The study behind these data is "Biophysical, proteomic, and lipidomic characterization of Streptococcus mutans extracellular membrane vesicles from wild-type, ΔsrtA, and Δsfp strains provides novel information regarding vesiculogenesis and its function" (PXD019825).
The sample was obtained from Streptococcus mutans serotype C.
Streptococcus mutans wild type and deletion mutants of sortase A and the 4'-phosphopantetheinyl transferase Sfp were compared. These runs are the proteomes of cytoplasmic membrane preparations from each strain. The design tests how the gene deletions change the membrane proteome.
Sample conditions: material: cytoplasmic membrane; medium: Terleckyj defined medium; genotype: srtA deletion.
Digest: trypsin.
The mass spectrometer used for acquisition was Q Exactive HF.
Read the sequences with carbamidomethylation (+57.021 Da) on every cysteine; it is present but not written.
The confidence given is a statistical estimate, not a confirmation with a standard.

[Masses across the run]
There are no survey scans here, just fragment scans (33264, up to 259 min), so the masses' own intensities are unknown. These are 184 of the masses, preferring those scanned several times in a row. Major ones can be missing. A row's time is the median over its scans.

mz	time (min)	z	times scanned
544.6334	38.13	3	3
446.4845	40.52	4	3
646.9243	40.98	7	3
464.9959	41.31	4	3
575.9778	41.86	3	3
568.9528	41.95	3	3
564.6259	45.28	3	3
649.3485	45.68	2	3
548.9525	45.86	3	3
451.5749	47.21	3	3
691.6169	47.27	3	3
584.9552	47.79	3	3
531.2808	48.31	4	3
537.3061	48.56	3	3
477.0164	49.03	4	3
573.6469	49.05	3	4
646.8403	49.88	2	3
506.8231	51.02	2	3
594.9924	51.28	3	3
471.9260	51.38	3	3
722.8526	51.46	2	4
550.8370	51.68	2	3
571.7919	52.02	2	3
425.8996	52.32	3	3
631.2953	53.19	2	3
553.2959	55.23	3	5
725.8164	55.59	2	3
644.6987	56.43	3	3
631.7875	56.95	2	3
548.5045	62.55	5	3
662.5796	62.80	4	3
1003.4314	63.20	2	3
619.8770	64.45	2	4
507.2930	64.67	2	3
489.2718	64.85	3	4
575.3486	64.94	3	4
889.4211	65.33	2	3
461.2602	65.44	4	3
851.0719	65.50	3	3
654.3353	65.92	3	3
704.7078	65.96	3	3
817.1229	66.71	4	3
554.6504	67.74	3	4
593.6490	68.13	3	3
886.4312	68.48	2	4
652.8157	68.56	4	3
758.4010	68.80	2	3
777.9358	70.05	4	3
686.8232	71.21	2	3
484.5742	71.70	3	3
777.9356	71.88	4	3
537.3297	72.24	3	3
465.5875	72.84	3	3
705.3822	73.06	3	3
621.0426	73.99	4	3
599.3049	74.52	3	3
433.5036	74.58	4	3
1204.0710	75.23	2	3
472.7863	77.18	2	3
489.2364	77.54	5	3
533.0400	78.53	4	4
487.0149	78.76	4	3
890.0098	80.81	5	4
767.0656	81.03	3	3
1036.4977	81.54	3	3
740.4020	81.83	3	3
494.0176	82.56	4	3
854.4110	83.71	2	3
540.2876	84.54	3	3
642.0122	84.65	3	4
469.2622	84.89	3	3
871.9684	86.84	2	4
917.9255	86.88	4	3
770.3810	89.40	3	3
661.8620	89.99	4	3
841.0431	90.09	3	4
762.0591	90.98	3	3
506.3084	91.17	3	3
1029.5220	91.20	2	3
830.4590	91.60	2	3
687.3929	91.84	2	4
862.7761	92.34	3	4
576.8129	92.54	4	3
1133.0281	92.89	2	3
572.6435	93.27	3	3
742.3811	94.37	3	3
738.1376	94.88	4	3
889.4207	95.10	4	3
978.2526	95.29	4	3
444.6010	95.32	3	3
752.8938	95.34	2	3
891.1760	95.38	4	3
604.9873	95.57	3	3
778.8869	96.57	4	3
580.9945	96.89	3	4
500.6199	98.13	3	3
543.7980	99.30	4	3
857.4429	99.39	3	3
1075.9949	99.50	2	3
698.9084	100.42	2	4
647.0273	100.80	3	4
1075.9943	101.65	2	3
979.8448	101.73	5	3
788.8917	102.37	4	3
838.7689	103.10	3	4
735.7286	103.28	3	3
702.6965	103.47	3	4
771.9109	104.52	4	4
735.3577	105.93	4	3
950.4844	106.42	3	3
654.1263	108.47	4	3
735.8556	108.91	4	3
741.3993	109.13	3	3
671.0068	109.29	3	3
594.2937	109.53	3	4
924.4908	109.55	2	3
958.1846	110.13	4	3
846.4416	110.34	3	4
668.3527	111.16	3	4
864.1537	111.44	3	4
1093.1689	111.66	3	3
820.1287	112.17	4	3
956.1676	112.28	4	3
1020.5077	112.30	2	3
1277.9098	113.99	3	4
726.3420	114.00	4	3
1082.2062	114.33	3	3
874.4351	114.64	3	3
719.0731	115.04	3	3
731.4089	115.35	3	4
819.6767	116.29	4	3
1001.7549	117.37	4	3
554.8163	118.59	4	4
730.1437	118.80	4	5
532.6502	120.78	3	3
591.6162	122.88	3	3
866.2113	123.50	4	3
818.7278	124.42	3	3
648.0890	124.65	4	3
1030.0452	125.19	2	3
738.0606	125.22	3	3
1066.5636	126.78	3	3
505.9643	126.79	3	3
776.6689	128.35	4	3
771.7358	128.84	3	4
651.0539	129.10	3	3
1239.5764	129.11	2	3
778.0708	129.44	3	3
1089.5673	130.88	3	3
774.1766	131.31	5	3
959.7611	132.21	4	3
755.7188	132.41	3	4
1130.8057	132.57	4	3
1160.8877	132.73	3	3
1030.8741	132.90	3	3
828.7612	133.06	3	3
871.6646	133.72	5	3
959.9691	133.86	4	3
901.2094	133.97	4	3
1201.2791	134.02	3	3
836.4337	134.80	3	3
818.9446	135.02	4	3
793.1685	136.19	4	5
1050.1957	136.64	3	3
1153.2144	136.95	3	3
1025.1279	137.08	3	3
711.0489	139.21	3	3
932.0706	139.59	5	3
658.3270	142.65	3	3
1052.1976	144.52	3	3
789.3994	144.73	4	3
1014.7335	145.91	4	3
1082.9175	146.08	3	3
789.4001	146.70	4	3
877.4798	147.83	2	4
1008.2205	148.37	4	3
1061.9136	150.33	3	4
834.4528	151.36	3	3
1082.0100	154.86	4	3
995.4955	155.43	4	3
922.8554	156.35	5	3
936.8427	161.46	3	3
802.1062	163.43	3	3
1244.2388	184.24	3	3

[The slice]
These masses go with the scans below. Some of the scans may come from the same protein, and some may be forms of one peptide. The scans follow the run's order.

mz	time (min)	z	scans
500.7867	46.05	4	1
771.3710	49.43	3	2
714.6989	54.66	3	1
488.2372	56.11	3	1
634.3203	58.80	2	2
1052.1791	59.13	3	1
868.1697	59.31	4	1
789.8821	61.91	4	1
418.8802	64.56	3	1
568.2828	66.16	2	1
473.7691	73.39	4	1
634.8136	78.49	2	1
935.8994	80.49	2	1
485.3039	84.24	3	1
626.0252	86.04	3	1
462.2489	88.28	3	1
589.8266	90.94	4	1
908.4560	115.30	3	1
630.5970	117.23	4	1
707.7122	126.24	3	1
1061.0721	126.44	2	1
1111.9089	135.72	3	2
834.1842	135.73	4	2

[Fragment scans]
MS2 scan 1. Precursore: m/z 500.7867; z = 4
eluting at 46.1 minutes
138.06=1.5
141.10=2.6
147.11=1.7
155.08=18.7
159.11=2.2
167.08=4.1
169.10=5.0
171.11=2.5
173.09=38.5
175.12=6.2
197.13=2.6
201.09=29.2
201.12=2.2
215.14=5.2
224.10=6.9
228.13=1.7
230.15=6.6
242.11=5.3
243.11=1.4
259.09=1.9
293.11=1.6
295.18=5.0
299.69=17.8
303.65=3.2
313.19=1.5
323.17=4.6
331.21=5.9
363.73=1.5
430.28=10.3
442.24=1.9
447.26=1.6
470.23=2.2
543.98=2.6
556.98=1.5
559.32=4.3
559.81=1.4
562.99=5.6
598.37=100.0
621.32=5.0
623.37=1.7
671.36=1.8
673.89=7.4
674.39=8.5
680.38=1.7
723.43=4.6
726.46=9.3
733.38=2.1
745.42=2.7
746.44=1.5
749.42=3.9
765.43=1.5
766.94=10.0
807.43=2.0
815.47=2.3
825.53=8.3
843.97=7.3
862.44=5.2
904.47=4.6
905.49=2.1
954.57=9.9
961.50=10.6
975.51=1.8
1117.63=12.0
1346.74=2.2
Fragment ions:
mz,ion
175.12,y1
331.21,y3
430.28,y4
598.37,y6
299.69,y6²⁺
726.46,y7
363.73,y7²⁺
825.53,y8
954.57,y9
1117.63,y10
559.32,y10²⁺
623.37,y11²⁺
673.89,y12²⁺
723.43,y13²⁺
766.94,y14²⁺
815.47,y15²⁺
543.98,y15³⁺
843.97,y16²⁺
562.99,y16³⁺
201.09,b2
173.09,a2
141.10,PA-CO internal
155.08,GP internal
169.10,PA internal
171.11,IG internal
201.12,VT internal
224.10,GPS-H2O internal
228.13,AVG internal
230.15,TK internal
242.11,GPS internal
293.11,YE internal
674.39,y12²⁺+i
Putative peptide: AEIGPSVTKYEVKPAVGVR [high, 99%]
From: DNA translocase FtsK (ftsK, Q8DSX7)
Probable co-eluting peptide: NGANLAVEEINKAGGIDGKK (4+), giving y1 147.11, b3 243.11, y4 447.26, b5 470.23, y8 745.42

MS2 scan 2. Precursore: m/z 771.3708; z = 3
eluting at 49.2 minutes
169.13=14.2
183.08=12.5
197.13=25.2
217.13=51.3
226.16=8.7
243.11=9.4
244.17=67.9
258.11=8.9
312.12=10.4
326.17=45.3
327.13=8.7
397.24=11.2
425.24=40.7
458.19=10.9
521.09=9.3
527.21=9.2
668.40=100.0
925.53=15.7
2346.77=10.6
Fragment ions:
mz,ion
244.17,y2
668.40,y6
925.53,y9
458.19,b4
226.16,y2-H2O
183.08,b2-H2O
312.12,b3-H2O
527.21,b5-H2O
169.13,PV-CO internal
197.13,PV internal
243.11,QN internal
258.11,EQ internal
326.17,PVE internal
425.24,PVEV internal
Putative peptide: EAEQSQNQAGETNGSIPVEVPK [low, 60%]
From: Cell surface antigen I/II (spaP, P23504), if the peptide is right

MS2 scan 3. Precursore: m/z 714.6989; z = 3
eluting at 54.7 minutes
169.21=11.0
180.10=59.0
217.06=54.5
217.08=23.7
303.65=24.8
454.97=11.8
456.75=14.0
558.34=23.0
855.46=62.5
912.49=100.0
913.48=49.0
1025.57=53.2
Fragment ions:
mz,ion
558.34,y5
855.46,y8
912.49,y9
456.75,y9²⁺
1025.57,y10
Putative peptide: LM[+15.9949]EELEEAGVIGPAEGTKPR [low, 60%]
From: DNA translocase FtsK (ftsK, Q8DSX7), if the peptide is right

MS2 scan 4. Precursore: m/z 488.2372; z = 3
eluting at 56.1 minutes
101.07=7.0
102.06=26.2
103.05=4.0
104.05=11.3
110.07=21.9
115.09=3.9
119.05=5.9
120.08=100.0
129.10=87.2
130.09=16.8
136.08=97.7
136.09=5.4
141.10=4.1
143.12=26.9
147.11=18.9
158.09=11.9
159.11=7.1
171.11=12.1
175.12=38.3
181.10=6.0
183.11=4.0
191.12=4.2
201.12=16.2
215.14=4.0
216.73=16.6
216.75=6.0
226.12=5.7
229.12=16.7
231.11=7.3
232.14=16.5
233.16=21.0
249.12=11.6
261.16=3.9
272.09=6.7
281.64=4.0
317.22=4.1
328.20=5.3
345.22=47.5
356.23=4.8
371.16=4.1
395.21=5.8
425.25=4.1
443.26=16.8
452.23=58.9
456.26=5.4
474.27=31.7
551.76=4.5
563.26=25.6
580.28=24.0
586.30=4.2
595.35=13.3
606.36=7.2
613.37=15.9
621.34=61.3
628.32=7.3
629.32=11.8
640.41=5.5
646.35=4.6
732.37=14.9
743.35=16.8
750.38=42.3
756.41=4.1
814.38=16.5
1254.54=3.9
Fragment ions:
mz,ion
175.12,y1
232.14,y2
395.21,y3
452.23,y4
580.28,y5
743.35,y6
814.38,y7
261.16,b2
158.09,y1-NH3
563.26,y5-NH3
233.16,a2
101.07,imm Q
120.08,imm F
136.08,imm Y
Putative peptide: FIDSSVAYQGYGR [high, 99%]
From: Thymidylate kinase (tmk, Q8DSU6)
Probable co-eluting peptide: AVKGGLSVEFEGLR (3+), giving b2 171.11, y3 345.22, b4 356.23, y4 474.27, b7 613.37, y5 621.34, y6 750.38

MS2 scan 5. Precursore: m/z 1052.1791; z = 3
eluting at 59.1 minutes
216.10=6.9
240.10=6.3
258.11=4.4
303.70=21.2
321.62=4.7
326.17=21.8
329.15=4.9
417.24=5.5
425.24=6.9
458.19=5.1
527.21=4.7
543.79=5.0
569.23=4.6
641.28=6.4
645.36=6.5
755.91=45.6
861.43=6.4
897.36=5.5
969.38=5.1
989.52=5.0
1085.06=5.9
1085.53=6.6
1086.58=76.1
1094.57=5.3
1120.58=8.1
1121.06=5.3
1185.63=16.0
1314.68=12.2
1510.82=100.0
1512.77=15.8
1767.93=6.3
Fragment ions:
mz,ion
417.24,y4
645.36,y6
861.43,y8
989.52,y9
1086.58,y10
543.79,y10²⁺
1185.63,y11
1314.68,y12
1510.82,y14
755.91,y14²⁺
1767.93,y17
1085.06,y21²⁺
1120.58,y22²⁺
458.19,b4
527.21,b5-H2O
897.36,b8-H2O
969.38,b9-NH3
216.10,QS internal
240.10,EQ-H2O internal
258.11,EQ internal
326.17,PVE internal
329.15,AEQ internal
425.24,PVEV internal
Putative peptide: EAEQSQNQAGETNGSIPVEVPKTDLDQAAK [fairly high, 90%]
From: Cell surface antigen I/II (spaP, P23504)

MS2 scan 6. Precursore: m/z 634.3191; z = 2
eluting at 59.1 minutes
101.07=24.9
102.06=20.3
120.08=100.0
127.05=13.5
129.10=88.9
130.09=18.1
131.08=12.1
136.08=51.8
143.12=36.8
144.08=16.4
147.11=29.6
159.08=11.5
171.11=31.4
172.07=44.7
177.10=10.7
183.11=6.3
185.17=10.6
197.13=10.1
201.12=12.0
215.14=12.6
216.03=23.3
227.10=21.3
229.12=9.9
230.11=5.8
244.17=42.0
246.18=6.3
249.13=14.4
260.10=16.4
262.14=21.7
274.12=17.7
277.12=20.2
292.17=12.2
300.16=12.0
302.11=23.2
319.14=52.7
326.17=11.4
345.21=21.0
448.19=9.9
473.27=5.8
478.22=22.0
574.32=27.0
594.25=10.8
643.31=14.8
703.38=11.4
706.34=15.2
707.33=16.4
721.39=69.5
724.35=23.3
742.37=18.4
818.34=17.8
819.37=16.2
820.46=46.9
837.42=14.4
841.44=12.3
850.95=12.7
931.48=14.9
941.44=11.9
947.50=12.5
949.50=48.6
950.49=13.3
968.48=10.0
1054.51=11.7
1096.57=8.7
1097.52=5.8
Fragment ions:
mz,ion
147.11,y1
244.17,y2
345.21,y3
473.27,y4
574.32,y5
721.39,y6
820.46,y7
949.50,y8
1096.57,y9
172.07,b2
319.14,b3
448.19,b4
129.10,y1-H2O
130.09,y1-NH3
703.38,y6-H2O
931.48,y8-H2O
302.11,b3-NH3
144.08,a2
201.12,EV-CO internal
229.12,EV internal
230.11,TQ internal
249.13,FT internal
277.12,FE internal
101.07,imm Q
102.06,imm E
120.08,imm F
Putative peptide: NGFEVFTQTPK [high, 99%]
From: PepQ (pepQ, O30666)

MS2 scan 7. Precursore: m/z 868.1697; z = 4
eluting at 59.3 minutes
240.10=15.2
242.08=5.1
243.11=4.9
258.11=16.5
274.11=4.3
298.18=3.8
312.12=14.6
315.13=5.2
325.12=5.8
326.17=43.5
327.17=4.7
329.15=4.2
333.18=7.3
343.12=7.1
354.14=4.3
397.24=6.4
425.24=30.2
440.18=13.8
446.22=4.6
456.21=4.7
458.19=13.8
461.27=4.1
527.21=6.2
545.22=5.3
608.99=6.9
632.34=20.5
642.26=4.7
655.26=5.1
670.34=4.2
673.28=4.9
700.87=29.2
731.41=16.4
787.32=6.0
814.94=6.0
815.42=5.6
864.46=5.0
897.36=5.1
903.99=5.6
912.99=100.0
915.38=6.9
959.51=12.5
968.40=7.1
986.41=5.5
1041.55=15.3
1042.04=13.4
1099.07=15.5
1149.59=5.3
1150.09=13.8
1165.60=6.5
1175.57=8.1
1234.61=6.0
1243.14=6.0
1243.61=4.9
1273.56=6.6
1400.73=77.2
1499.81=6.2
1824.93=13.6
Fragment ions:
mz,ion
333.18,y3
461.27,y4
731.41,y7
959.51,y9
1400.73,y13
700.87,y13²⁺
1499.81,y14
814.94,y15²⁺
864.46,y16²⁺
1824.93,y17
912.99,y17²⁺
608.99,y17³⁺
1041.55,y20²⁺
1099.07,y21²⁺
1149.59,y22²⁺
458.19,b4
545.22,b5
673.28,b6
787.32,b7
915.38,b8
986.41,b9
903.99,y17-H2O²⁺
312.12,b3-H2O
440.18,b4-H2O
527.21,b5-H2O
655.26,b6-H2O
897.36,b8-H2O
968.40,b9-H2O
240.10,EQ-H2O internal
243.11,QN internal
258.11,EQ internal
298.18,SIP internal
315.13,DQA internal
326.17,PVE internal
329.15,AEQ internal
397.24,SIPV internal
425.24,PVEV internal
670.34,PKTDLD internal
1150.09,y22²⁺+i
Putative peptide: EAEQSQNQAGETN[+0.9840]GSIPVEVPKTDLDQAAKDAK [fairly high, 90%]
From: Cell surface antigen I/II (spaP, P23504)

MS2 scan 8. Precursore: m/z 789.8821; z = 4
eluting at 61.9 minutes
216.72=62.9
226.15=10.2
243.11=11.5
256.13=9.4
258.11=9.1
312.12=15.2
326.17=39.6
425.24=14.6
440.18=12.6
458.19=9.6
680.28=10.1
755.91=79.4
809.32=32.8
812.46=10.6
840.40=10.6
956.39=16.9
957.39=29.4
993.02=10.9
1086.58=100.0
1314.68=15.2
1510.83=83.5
Fragment ions:
mz,ion
1086.58,y10
1314.68,y12
1510.83,y14
755.91,y14²⁺
812.46,y15²⁺
458.19,b4
312.12,b3-H2O
440.18,b4-H2O
226.15,PK internal
243.11,QN internal
258.11,EQ internal
326.17,PVE internal
Putative peptide: EAEQSQNQAGETN[+0.9840]GSIPVEVPKTDLDQAAK with an M+1 precursor [very low, 35%] or EAEQSQNQAGETNGSIPVEVPKTDLDQAAK with an M+2 precursor [very low, 10%] or EAEQSQN[+0.9840]QAGETNGSIPVEVPKTDLDQAAK with an M+1 precursor [very low, 10%]
The 1 Da shift has two readings: isotope or deamidation.
From: Cell surface antigen I/II (spaP, P23504), if the peptide is right

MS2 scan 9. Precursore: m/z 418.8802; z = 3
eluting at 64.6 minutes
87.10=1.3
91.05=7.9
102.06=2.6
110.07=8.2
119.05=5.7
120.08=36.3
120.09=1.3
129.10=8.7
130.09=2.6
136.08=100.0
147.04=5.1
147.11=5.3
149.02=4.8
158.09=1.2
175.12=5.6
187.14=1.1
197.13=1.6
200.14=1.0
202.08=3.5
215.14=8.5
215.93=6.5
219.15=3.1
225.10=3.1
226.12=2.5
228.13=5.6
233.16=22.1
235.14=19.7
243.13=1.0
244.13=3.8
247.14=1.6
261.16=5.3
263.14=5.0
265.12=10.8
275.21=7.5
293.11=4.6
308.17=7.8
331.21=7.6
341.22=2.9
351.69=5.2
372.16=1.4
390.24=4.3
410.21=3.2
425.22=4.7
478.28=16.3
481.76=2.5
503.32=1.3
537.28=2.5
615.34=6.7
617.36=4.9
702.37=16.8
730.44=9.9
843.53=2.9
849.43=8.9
Fragment ions:
mz,ion
175.12,y1
331.21,y3
478.28,y4
615.34,y5
308.17,y5²⁺
702.37,y6
351.69,y6²⁺
849.43,y7
425.22,y7²⁺
481.76,y8²⁺
293.11,b2
158.09,y1-NH3
537.28,y9-H2O²⁺
265.12,a2
215.14,EL-CO internal
225.10,SH internal
233.16,LF-CO internal
243.13,EL internal
261.16,LF internal
372.16,FSH internal
102.06,imm E
110.07,imm H
120.08,imm F
136.08,imm Y
Putative peptide: YELFSHFGVR [high, 99%]
From: DNA translocase FtsK (ftsK, Q8DSX7)
Probable co-eluting peptide: YVFILNIDKK (3+), giving y1 147.11, b2 263.14, y2 275.21, y3 390.24, b3 410.21, y4 503.32, y6 730.44, y7 843.53

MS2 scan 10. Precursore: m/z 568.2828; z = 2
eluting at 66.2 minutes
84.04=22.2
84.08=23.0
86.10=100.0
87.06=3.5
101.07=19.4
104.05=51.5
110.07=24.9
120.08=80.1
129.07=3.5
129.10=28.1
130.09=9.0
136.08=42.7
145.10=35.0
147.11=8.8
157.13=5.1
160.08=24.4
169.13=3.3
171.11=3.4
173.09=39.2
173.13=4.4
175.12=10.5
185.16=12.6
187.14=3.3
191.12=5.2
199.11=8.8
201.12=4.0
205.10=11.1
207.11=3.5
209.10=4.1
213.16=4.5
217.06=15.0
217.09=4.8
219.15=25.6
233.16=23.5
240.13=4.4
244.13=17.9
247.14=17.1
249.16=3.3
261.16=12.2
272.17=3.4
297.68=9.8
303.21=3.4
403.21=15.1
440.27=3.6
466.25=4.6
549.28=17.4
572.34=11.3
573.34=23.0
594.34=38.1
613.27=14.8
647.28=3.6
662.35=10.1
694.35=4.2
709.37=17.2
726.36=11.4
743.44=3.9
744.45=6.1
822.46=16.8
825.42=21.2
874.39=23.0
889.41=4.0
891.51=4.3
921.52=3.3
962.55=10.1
Fragment ions:
mz,ion
175.12,y1
613.27,y5
726.36,y6
889.41,y7
247.14,b2
549.28,y5-CH4SO
825.42,y7-CH4SO
219.15,a2
86.10,imm L/I
104.05,imm M
120.08,imm F
136.08,imm Y
Putative peptide: VFYIGSM[+15.9949]FR [fairly high, 95%]
From: Histidine--tRNA ligase (hisS, Q8CWW2)

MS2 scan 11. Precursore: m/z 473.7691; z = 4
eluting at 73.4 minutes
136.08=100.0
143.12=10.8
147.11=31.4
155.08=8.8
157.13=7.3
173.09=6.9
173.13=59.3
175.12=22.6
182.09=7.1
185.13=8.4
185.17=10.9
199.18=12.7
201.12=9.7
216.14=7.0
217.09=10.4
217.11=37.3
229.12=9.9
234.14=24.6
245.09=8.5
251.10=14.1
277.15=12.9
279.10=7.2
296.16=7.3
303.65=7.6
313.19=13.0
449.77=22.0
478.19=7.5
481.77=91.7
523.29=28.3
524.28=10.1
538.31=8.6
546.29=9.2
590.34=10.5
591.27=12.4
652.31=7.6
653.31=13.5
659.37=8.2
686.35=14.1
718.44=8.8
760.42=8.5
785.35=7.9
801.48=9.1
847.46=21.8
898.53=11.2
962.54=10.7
Fragment ions:
mz,ion
147.11,y1
234.14,y2
590.34,y5
718.44,y6
962.54,y8
481.77,y8²⁺
538.31,y9²⁺
313.19,b3
216.14,y2-H2O
801.48,y7-CH4SO
847.46,y7-H2O
898.53,y8-CH4SO
449.77,y8-CH4SO²⁺
182.09,b2-H2O
296.16,b3-NH3
523.29,b5-H2O
524.28,b5-NH3
686.35,b6-H2O
157.13,AL-CO internal
173.13,LS-CO internal
185.13,AL internal
201.12,LS internal
229.12,ID internal
245.09,PM[+15.9949] internal
251.10,DY-CO internal
277.15,YL internal
279.10,DY internal
136.08,imm Y
Putative peptide: QALIDYLIPM[+15.9949]KDKLSK [fairly high, 90%]
From: Histidine--tRNA ligase (hisS, Q8CWW2)

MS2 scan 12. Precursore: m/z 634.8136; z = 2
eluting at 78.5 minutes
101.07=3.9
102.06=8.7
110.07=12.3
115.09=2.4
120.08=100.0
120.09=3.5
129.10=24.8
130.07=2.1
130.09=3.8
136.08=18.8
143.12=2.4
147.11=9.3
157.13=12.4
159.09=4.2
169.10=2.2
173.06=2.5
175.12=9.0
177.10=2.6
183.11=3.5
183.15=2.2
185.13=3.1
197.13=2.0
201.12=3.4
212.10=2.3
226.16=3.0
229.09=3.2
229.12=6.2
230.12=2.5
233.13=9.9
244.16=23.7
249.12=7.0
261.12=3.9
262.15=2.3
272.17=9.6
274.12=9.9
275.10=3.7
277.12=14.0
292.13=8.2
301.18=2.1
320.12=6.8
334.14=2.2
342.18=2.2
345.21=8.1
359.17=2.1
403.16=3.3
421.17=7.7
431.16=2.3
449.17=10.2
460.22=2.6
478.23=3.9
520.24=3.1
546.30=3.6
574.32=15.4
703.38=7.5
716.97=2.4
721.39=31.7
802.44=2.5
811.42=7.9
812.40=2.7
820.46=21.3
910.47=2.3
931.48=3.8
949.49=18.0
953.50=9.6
Against scan 6, the neutral mass is about 0.99 Da heavier. Shared peaks include that scan's y1, y2, y3, y5, y6, y7 and y8. Moved by the same mass: that scan's b2 to 173.06, b3 to 320.12, b4 to 449.17.
Fragment ions:
mz,ion
147.11,y1
244.16,y2
345.21,y3
574.32,y5
721.39,y6
820.46,y7
949.49,y8
173.06,b2
320.12,b3
449.17,b4
129.10,y1-H2O
130.09,y1-NH3
226.16,y2-H2O
703.38,y6-H2O
802.44,y7-H2O
931.48,y8-H2O
431.16,b4-H2O
292.13,a3
421.17,a4
201.12,EV-CO internal
229.12,EV internal
249.12,FT internal
277.12,FE internal
334.14,GFE internal
478.23,FTQT internal
101.07,imm Q
102.06,imm E
120.08,imm F
Putative peptide: N[+0.9840]GFEVFTQTPK [high, 98%]
From: PepQ (pepQ, O30666)

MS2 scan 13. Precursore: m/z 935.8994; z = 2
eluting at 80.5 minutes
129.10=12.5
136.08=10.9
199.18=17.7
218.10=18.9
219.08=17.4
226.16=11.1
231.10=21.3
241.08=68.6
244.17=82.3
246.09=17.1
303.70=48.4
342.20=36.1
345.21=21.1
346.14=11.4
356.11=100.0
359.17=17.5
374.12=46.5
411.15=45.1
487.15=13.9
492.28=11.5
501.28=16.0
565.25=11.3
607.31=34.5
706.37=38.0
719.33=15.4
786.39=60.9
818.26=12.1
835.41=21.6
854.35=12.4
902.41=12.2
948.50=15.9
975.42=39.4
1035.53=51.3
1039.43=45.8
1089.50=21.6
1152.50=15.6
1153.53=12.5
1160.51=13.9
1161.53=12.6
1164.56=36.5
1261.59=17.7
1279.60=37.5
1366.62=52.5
Fragment ions:
mz,ion
244.17,y2
345.21,y3
492.28,y4
607.31,y5
706.37,y6
835.41,y7
948.50,y8
1035.53,y9
1164.56,y10
1279.60,y11
1366.62,y12
374.12,b3
129.10,y1-H2O
226.16,y2-H2O
1261.59,y11-H2O
241.08,b2-H2O
356.11,b3-H2O
487.15,b4-H2O
818.26,b7-H2O
231.10,a2
219.08,MS internal
342.20,LEV internal
Putative peptide: EEDMSDESLEVDFTPK [high, 99%]
From: DNA translocase FtsK (ftsK, Q8DSX7)

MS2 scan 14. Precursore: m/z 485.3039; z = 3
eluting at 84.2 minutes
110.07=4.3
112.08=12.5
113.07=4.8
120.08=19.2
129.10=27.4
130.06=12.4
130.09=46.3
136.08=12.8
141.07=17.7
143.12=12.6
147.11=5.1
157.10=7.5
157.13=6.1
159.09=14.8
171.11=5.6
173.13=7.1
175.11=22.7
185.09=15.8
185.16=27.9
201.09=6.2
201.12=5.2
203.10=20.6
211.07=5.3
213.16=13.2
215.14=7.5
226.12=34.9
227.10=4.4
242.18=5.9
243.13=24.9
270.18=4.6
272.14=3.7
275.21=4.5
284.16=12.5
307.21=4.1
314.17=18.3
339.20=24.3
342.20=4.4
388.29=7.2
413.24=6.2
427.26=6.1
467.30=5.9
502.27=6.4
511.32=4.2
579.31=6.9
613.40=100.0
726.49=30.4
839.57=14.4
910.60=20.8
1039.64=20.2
Fragment ions:
mz,ion
147.11,y1
275.21,y2
388.29,y3
613.40,y5
307.21,y5²⁺
726.49,y6
839.57,y7
910.60,y8
1039.64,y9
203.10,b2
129.10,y1-H2O
130.09,y1-NH3
511.32,y9-H2O²⁺
185.09,b2-H2O
284.16,b3-H2O
175.11,a2
173.13,TV-CO internal
185.16,VL-CO internal
201.09,EA internal
201.12,TV internal
213.16,VL internal
215.14,LE-CO internal
226.12,PQ internal
242.18,LK internal
243.13,LE internal
314.17,LEA internal
339.20,LPQ internal
342.20,VLE internal
413.24,VLEA internal
427.26,LEAI internal
467.30,PQLK internal
Putative peptide: TTVLEAILPQLKK [high, 99%]
From: Thymidylate kinase (tmk, Q8DSU6)

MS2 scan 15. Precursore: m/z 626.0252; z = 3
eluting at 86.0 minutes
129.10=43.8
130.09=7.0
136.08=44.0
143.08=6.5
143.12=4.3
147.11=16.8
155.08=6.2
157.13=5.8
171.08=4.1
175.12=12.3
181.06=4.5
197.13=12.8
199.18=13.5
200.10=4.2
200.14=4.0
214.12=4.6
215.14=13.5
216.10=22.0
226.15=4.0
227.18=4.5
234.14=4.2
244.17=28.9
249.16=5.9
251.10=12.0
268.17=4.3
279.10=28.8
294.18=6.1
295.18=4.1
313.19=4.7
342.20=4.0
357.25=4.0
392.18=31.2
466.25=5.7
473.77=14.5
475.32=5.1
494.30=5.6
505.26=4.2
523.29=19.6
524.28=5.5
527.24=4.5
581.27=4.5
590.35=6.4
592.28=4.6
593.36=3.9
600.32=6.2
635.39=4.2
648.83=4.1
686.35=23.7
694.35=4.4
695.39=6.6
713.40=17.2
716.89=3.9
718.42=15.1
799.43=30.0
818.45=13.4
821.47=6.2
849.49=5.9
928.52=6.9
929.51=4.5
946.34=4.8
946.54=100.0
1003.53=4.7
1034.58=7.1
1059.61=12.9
Against scan 11, this peptide measures about 15.99 Da lighter. Recurring here: that scan's b3, y1, y2 and y5. Moved by the same mass, divided by the ion's charge: scan 11's y8 to 946.54, y8²⁺ to 473.77.
Fragment ions:
mz,ion
147.11,y1
234.14,y2
475.32,y4
590.35,y5
849.49,y7
946.54,y8
473.77,y8²⁺
1059.61,y9
200.10,b2
313.19,b3
129.10,y1-H2O
130.09,y1-NH3
928.52,y8-H2O
929.51,y8-NH3
716.89,y12-H2O²⁺
295.18,b3-H2O
523.29,b5-H2O
686.35,b6-H2O
799.43,b7-H2O
199.18,LI-CO internal
227.18,LI internal
251.10,DY-CO internal
279.10,DY internal
342.20,LID internal
392.18,IDY internal
505.26,LIDY internal
600.32,PMKDK internal
713.40,PMKDKL internal
136.08,imm Y
Putative peptide: QALIDYLIPMKDKLSK [high, 99%]
From: Histidine--tRNA ligase (hisS, Q8CWW2)

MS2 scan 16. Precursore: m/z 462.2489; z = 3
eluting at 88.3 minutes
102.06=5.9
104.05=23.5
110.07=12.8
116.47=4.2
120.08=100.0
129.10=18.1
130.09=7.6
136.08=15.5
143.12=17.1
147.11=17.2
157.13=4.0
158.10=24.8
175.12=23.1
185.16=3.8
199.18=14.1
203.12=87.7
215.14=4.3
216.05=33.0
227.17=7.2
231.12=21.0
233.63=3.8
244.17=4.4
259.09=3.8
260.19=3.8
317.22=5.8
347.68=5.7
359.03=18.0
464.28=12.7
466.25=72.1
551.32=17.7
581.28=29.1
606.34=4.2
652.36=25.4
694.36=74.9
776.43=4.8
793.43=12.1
Fragment ions:
mz,ion
147.11,y1
260.19,y2
317.22,y3
464.28,y4
551.32,y5
652.36,y6
227.17,b2
129.10,y1-H2O
130.09,y1-NH3
199.18,a2
102.06,imm E
120.08,imm F
Putative peptide: ILEETFTSFGIK [high, 99%]
From: DNA translocase FtsK (ftsK, Q8DSX7)

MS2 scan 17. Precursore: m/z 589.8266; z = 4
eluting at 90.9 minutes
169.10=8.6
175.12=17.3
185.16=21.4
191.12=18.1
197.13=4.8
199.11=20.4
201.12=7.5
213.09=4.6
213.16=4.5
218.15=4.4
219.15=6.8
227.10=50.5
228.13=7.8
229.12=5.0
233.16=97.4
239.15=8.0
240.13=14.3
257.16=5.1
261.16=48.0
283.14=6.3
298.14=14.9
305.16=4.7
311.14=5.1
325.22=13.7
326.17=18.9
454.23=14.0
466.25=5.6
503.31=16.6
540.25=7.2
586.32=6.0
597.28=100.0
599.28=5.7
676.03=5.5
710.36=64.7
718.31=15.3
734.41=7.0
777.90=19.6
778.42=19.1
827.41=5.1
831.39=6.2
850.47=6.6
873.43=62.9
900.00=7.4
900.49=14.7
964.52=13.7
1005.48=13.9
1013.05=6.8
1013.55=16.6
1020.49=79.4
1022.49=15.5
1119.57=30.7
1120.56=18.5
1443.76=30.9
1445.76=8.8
Fragment ions:
mz,ion
175.12,y1
540.25,y4
597.28,y5
710.36,y6
873.43,y7
1020.49,y8
1119.57,y9
1443.76,y12
850.47,y14²⁺
900.00,y15²⁺
964.52,y16²⁺
1013.05,y17²⁺
261.16,b2
305.16,y2-NH3
900.49,b16-NH3²⁺
233.16,a2
169.10,AP internal
197.13,PV internal
199.11,PE-CO internal
201.12,EV-CO internal
227.10,PE internal
228.13,VQ internal
229.12,EV internal
257.16,QK internal
283.14,FY-CO internal
298.14,APE internal
311.14,FY internal
325.22,KPV internal
326.17,PEV internal
454.23,PEVQ internal
Putative peptide: LFAPEVQKPVKVFYIGSMFR [high, 99%]
From: Histidine--tRNA ligase (hisS, Q8CWW2)

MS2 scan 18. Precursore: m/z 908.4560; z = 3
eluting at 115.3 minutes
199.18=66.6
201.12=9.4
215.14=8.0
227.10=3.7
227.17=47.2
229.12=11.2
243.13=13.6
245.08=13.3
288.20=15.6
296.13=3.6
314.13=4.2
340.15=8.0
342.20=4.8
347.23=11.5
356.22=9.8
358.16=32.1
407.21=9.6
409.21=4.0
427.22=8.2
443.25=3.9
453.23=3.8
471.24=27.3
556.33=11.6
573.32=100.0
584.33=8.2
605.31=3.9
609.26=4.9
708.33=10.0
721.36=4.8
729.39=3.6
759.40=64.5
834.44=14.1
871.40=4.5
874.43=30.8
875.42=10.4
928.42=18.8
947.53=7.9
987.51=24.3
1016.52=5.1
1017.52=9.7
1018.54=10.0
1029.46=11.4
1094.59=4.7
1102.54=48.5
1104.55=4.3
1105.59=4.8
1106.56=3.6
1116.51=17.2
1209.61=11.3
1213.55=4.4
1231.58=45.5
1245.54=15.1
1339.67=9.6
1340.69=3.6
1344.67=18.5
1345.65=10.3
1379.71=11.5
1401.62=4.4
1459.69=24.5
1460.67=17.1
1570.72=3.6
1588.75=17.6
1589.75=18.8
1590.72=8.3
Fragment ions:
mz,ion
407.21,y3
609.26,y5
708.33,y6
871.40,y7
928.42,y8
1029.46,y9
1116.51,y10
1245.54,y11
1401.62,y13
243.13,b2
721.36,b6
834.44,b7
947.53,b8
1094.59,b9
1209.61,b10
605.31,b10²⁺
1379.71,b12
340.15,b3-NH3
296.13,b5-NH3²⁺
409.21,b7-NH3²⁺
215.14,a2
Putative peptide: IENNHLLLFDLGVESTGYVSDMTR [fairly high, 90%]
From: PepQ (pepQ, O30666)
Probable co-eluting peptide: LLEDLEDLDWPESIK (2+), giving b2 227.17, y3 347.23, b3 356.22, b4 471.24, y5 573.32, b5 584.33, y6 759.40, y7 874.43, y8 987.51, y9 1102.54, y10 1231.58, y11 1344.67, y12 1459.69

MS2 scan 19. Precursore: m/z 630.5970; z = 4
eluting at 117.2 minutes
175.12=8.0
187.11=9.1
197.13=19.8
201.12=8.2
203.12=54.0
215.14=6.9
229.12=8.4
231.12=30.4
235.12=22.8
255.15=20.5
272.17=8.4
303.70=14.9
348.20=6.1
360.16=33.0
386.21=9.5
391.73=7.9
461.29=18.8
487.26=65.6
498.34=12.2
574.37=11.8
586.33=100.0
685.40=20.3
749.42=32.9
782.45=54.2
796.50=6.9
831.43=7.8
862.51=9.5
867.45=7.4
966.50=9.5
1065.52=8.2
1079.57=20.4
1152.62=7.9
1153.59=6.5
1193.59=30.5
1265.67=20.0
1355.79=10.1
Fragment ions:
mz,ion
175.12,y1
272.17,y2
386.21,y3
487.26,y4
586.33,y5
685.40,y6
782.45,y7
391.73,y7²⁺
231.12,b2
360.16,b3
255.15,y2-NH3
203.12,a2
187.11,SV internal
197.13,PV internal
201.12,LS internal
229.12,VE internal
235.12,PH internal
348.20,IPH internal
461.29,IPHL internal
574.37,PHLLI internal
Putative peptide: MVELSVYNDIPHLLIPVVTNPR [fairly high, 90%]
From: DNA translocase FtsK (ftsK, Q8DSX7)

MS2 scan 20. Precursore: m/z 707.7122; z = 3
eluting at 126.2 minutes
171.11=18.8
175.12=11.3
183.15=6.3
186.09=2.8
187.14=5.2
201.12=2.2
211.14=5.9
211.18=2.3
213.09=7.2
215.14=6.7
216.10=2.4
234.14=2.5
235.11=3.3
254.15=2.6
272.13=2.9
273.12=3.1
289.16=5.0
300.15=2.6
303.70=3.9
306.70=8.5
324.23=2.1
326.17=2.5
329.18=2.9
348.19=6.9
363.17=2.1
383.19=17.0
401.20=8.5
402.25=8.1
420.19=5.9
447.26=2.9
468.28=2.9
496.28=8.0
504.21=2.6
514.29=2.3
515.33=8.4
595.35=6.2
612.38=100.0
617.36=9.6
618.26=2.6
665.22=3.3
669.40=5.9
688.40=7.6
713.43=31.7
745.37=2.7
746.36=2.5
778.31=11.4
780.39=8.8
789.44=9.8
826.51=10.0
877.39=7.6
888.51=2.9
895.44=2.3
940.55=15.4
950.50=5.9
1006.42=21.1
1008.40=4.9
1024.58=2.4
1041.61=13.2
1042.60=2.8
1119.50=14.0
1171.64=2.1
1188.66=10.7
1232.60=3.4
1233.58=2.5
Fragment ions:
mz,ion
175.12,y1
289.16,y2
402.25,y3
515.33,y4
612.38,y5
306.70,y5²⁺
713.43,y6
826.51,y7
940.55,y8
1041.61,y9
1188.66,y10
171.11,b2
300.15,b3
401.20,b4
514.29,b5
272.13,y2-NH3
595.35,y5-NH3
1024.58,y9-NH3
1171.64,y10-NH3
383.19,b4-H2O
496.28,b5-H2O
183.15,PL-CO internal
186.09,GQ internal
187.14,TI-CO internal
211.14,PL internal
215.14,TI internal
216.10,TN internal
235.11,FS internal
273.12,SGQ internal
329.18,TNL internal
348.19,IFS internal
363.17,FTN internal
420.19,FSGQ internal
Putative peptide: GLETIFSGQFTNLTPLINR [fairly high, 90%]
From: PepQ (pepQ, O30666)

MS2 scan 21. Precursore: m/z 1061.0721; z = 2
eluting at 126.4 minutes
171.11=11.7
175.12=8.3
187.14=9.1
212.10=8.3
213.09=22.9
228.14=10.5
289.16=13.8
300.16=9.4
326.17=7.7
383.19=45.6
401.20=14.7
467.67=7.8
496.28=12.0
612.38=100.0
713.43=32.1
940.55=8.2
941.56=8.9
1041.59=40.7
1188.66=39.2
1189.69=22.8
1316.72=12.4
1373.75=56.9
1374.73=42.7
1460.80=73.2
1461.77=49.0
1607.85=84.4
Same neutral mass as scan 20, at another charge and at about the same time. Recurring here: that scan's b3, b4, y1, y2, y5, y6, y8 and y10.
Fragment ions:
mz,ion
175.12,y1
289.16,y2
612.38,y5
713.43,y6
940.55,y8
1041.59,y9
1188.66,y10
1316.72,y11
1373.75,y12
1460.80,y13
1607.85,y14
171.11,b2
300.16,b3
401.20,b4
383.19,b4-H2O
496.28,b5-H2O
228.14,NL internal
Putative peptide: GLETIFSGQFTNLTPLINR [high, 99%]
From: PepQ (pepQ, O30666)

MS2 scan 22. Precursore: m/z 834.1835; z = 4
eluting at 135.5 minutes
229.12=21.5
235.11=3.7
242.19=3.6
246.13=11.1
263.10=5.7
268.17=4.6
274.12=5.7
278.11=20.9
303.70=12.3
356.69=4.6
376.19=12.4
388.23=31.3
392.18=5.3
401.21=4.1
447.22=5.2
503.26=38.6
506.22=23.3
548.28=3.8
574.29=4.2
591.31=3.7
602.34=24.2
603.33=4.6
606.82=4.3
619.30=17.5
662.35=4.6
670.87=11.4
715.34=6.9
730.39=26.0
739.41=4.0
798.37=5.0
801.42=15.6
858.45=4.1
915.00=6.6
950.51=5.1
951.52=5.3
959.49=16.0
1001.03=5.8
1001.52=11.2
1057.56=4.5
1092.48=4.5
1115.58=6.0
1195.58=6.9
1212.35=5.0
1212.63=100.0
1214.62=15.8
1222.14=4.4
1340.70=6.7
Fragment ions:
mz,ion
388.23,y4
503.26,y5
602.34,y6
730.39,y7
801.42,y8
401.21,y8²⁺
959.49,y10
1115.58,y12
1212.63,y13
606.82,y13²⁺
1340.70,y14
670.87,y14²⁺
858.45,y17²⁺
915.00,y18²⁺
950.51,y19²⁺
1001.03,y20²⁺
229.12,b2
392.18,b3
506.22,b4
619.30,b5
1092.48,b9
356.69,y7-H2O²⁺
1195.58,y13-NH3
662.35,y14-NH3²⁺
591.31,a5
235.11,DF-CO internal
242.19,IK internal
246.13,IC-CO internal
263.10,DF internal
274.12,IC internal
278.11,YN internal
376.19,LDF internal
447.22,ALDF internal
Putative peptide: DIYNICLEAQLTALDFIKPGVSAAQVDAAAR [high, 99%]
From: PepQ (pepQ, O30666)

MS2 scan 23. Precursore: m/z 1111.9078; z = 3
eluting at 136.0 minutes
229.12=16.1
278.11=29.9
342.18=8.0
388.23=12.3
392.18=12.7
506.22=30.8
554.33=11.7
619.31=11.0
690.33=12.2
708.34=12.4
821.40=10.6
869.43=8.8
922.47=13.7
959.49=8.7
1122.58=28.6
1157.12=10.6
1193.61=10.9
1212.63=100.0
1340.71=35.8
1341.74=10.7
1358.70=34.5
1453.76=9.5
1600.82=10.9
The same neutral mass as scan 22, in a different charge state. Recurring here: that scan's b2, b3, b4, b5, y4, y10, y13 and y14.
Fragment ions:
mz,ion
388.23,y4
959.49,y10
1212.63,y13
1340.71,y14
1157.12,y23²⁺
229.12,b2
392.18,b3
506.22,b4
619.31,b5
1600.82,b14-H2O
278.11,YN internal
Putative peptide: DIYNICLEAQLTALDFIKPGVSAAQVDAAAR [fairly high, 90%]
From: PepQ (pepQ, O30666)

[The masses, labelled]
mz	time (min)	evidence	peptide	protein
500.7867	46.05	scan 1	AEIGPSVTKYEVKPAVGVR	ftsK
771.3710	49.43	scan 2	EAEQSQNQAGETNGSIPVEVPK (uncertain)	spaP, if the peptide is right
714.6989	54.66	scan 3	LM[+15.9949]EELEEAGVIGPAEGTKPR (uncertain)	ftsK, if the peptide is right
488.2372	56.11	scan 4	FIDSSVAYQGYGR	tmk
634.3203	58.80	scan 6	NGFEVFTQTPK	pepQ
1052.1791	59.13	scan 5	EAEQSQNQAGETNGSIPVEVPKTDLDQAAK	spaP
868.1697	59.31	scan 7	EAEQSQNQAGETN[+0.9840]GSIPVEVPKTDLDQAAKDAK	spaP
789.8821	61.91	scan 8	EAEQSQNQAGETN[+0.9840]GSIPVEVPKTDLDQAAK with an M+1 precursor (only a guess)	spaP, if the peptide is right
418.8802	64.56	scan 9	YELFSHFGVR	ftsK
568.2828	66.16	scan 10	VFYIGSM[+15.9949]FR	hisS
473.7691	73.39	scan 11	QALIDYLIPM[+15.9949]KDKLSK	hisS
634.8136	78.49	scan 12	N[+0.9840]GFEVFTQTPK	pepQ
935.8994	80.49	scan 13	EEDMSDESLEVDFTPK	ftsK
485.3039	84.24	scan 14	TTVLEAILPQLKK	tmk
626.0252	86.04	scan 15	QALIDYLIPMKDKLSK	hisS
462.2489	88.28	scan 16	ILEETFTSFGIK	ftsK
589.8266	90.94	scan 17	LFAPEVQKPVKVFYIGSMFR	hisS
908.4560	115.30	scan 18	IENNHLLLFDLGVESTGYVSDMTR	pepQ
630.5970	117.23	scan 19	MVELSVYNDIPHLLIPVVTNPR	ftsK
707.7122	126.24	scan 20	GLETIFSGQFTNLTPLINR	pepQ
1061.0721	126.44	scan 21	GLETIFSGQFTNLTPLINR	pepQ
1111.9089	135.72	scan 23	DIYNICLEAQLTALDFIKPGVSAAQVDAAAR	pepQ
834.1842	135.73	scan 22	DIYNICLEAQLTALDFIKPGVSAAQVDAAAR	pepQ

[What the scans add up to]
- Scans 1, 9, 13, 16 and 19: 5 peptides of DNA translocase FtsK (ftsK, Q8DSX7). These scans cover residues 296-311, 345-356, 362-380, 503-524 and 541-550 of its 787 residues. Scan 3 may belong here too.
- Scans 4 and 14: 2 peptides of Thymidylate kinase (tmk, Q8DSU6). These scans cover residues 18-30 and 99-111 of its 212 residues.
- Scans 5 and 7: 2 peptides of Cell surface antigen I/II (spaP, P23504). These scans cover residues 73-105 of its 1562 residues. Scans 2 and 8 may belong here too.
- Scans 6, 12, 18, 20, 21, 22 and 23: 4 peptides of PepQ (pepQ, O30666). These scans cover residues 111-129, 209-232, 245-275 and 344-354 of its 359 residues.
- Scans 10, 11, 15 and 17: 3 peptides of Histidine--tRNA ligase (hisS, Q8CWW2). These scans cover residues 95-114 and 179-194 of its 429 residues.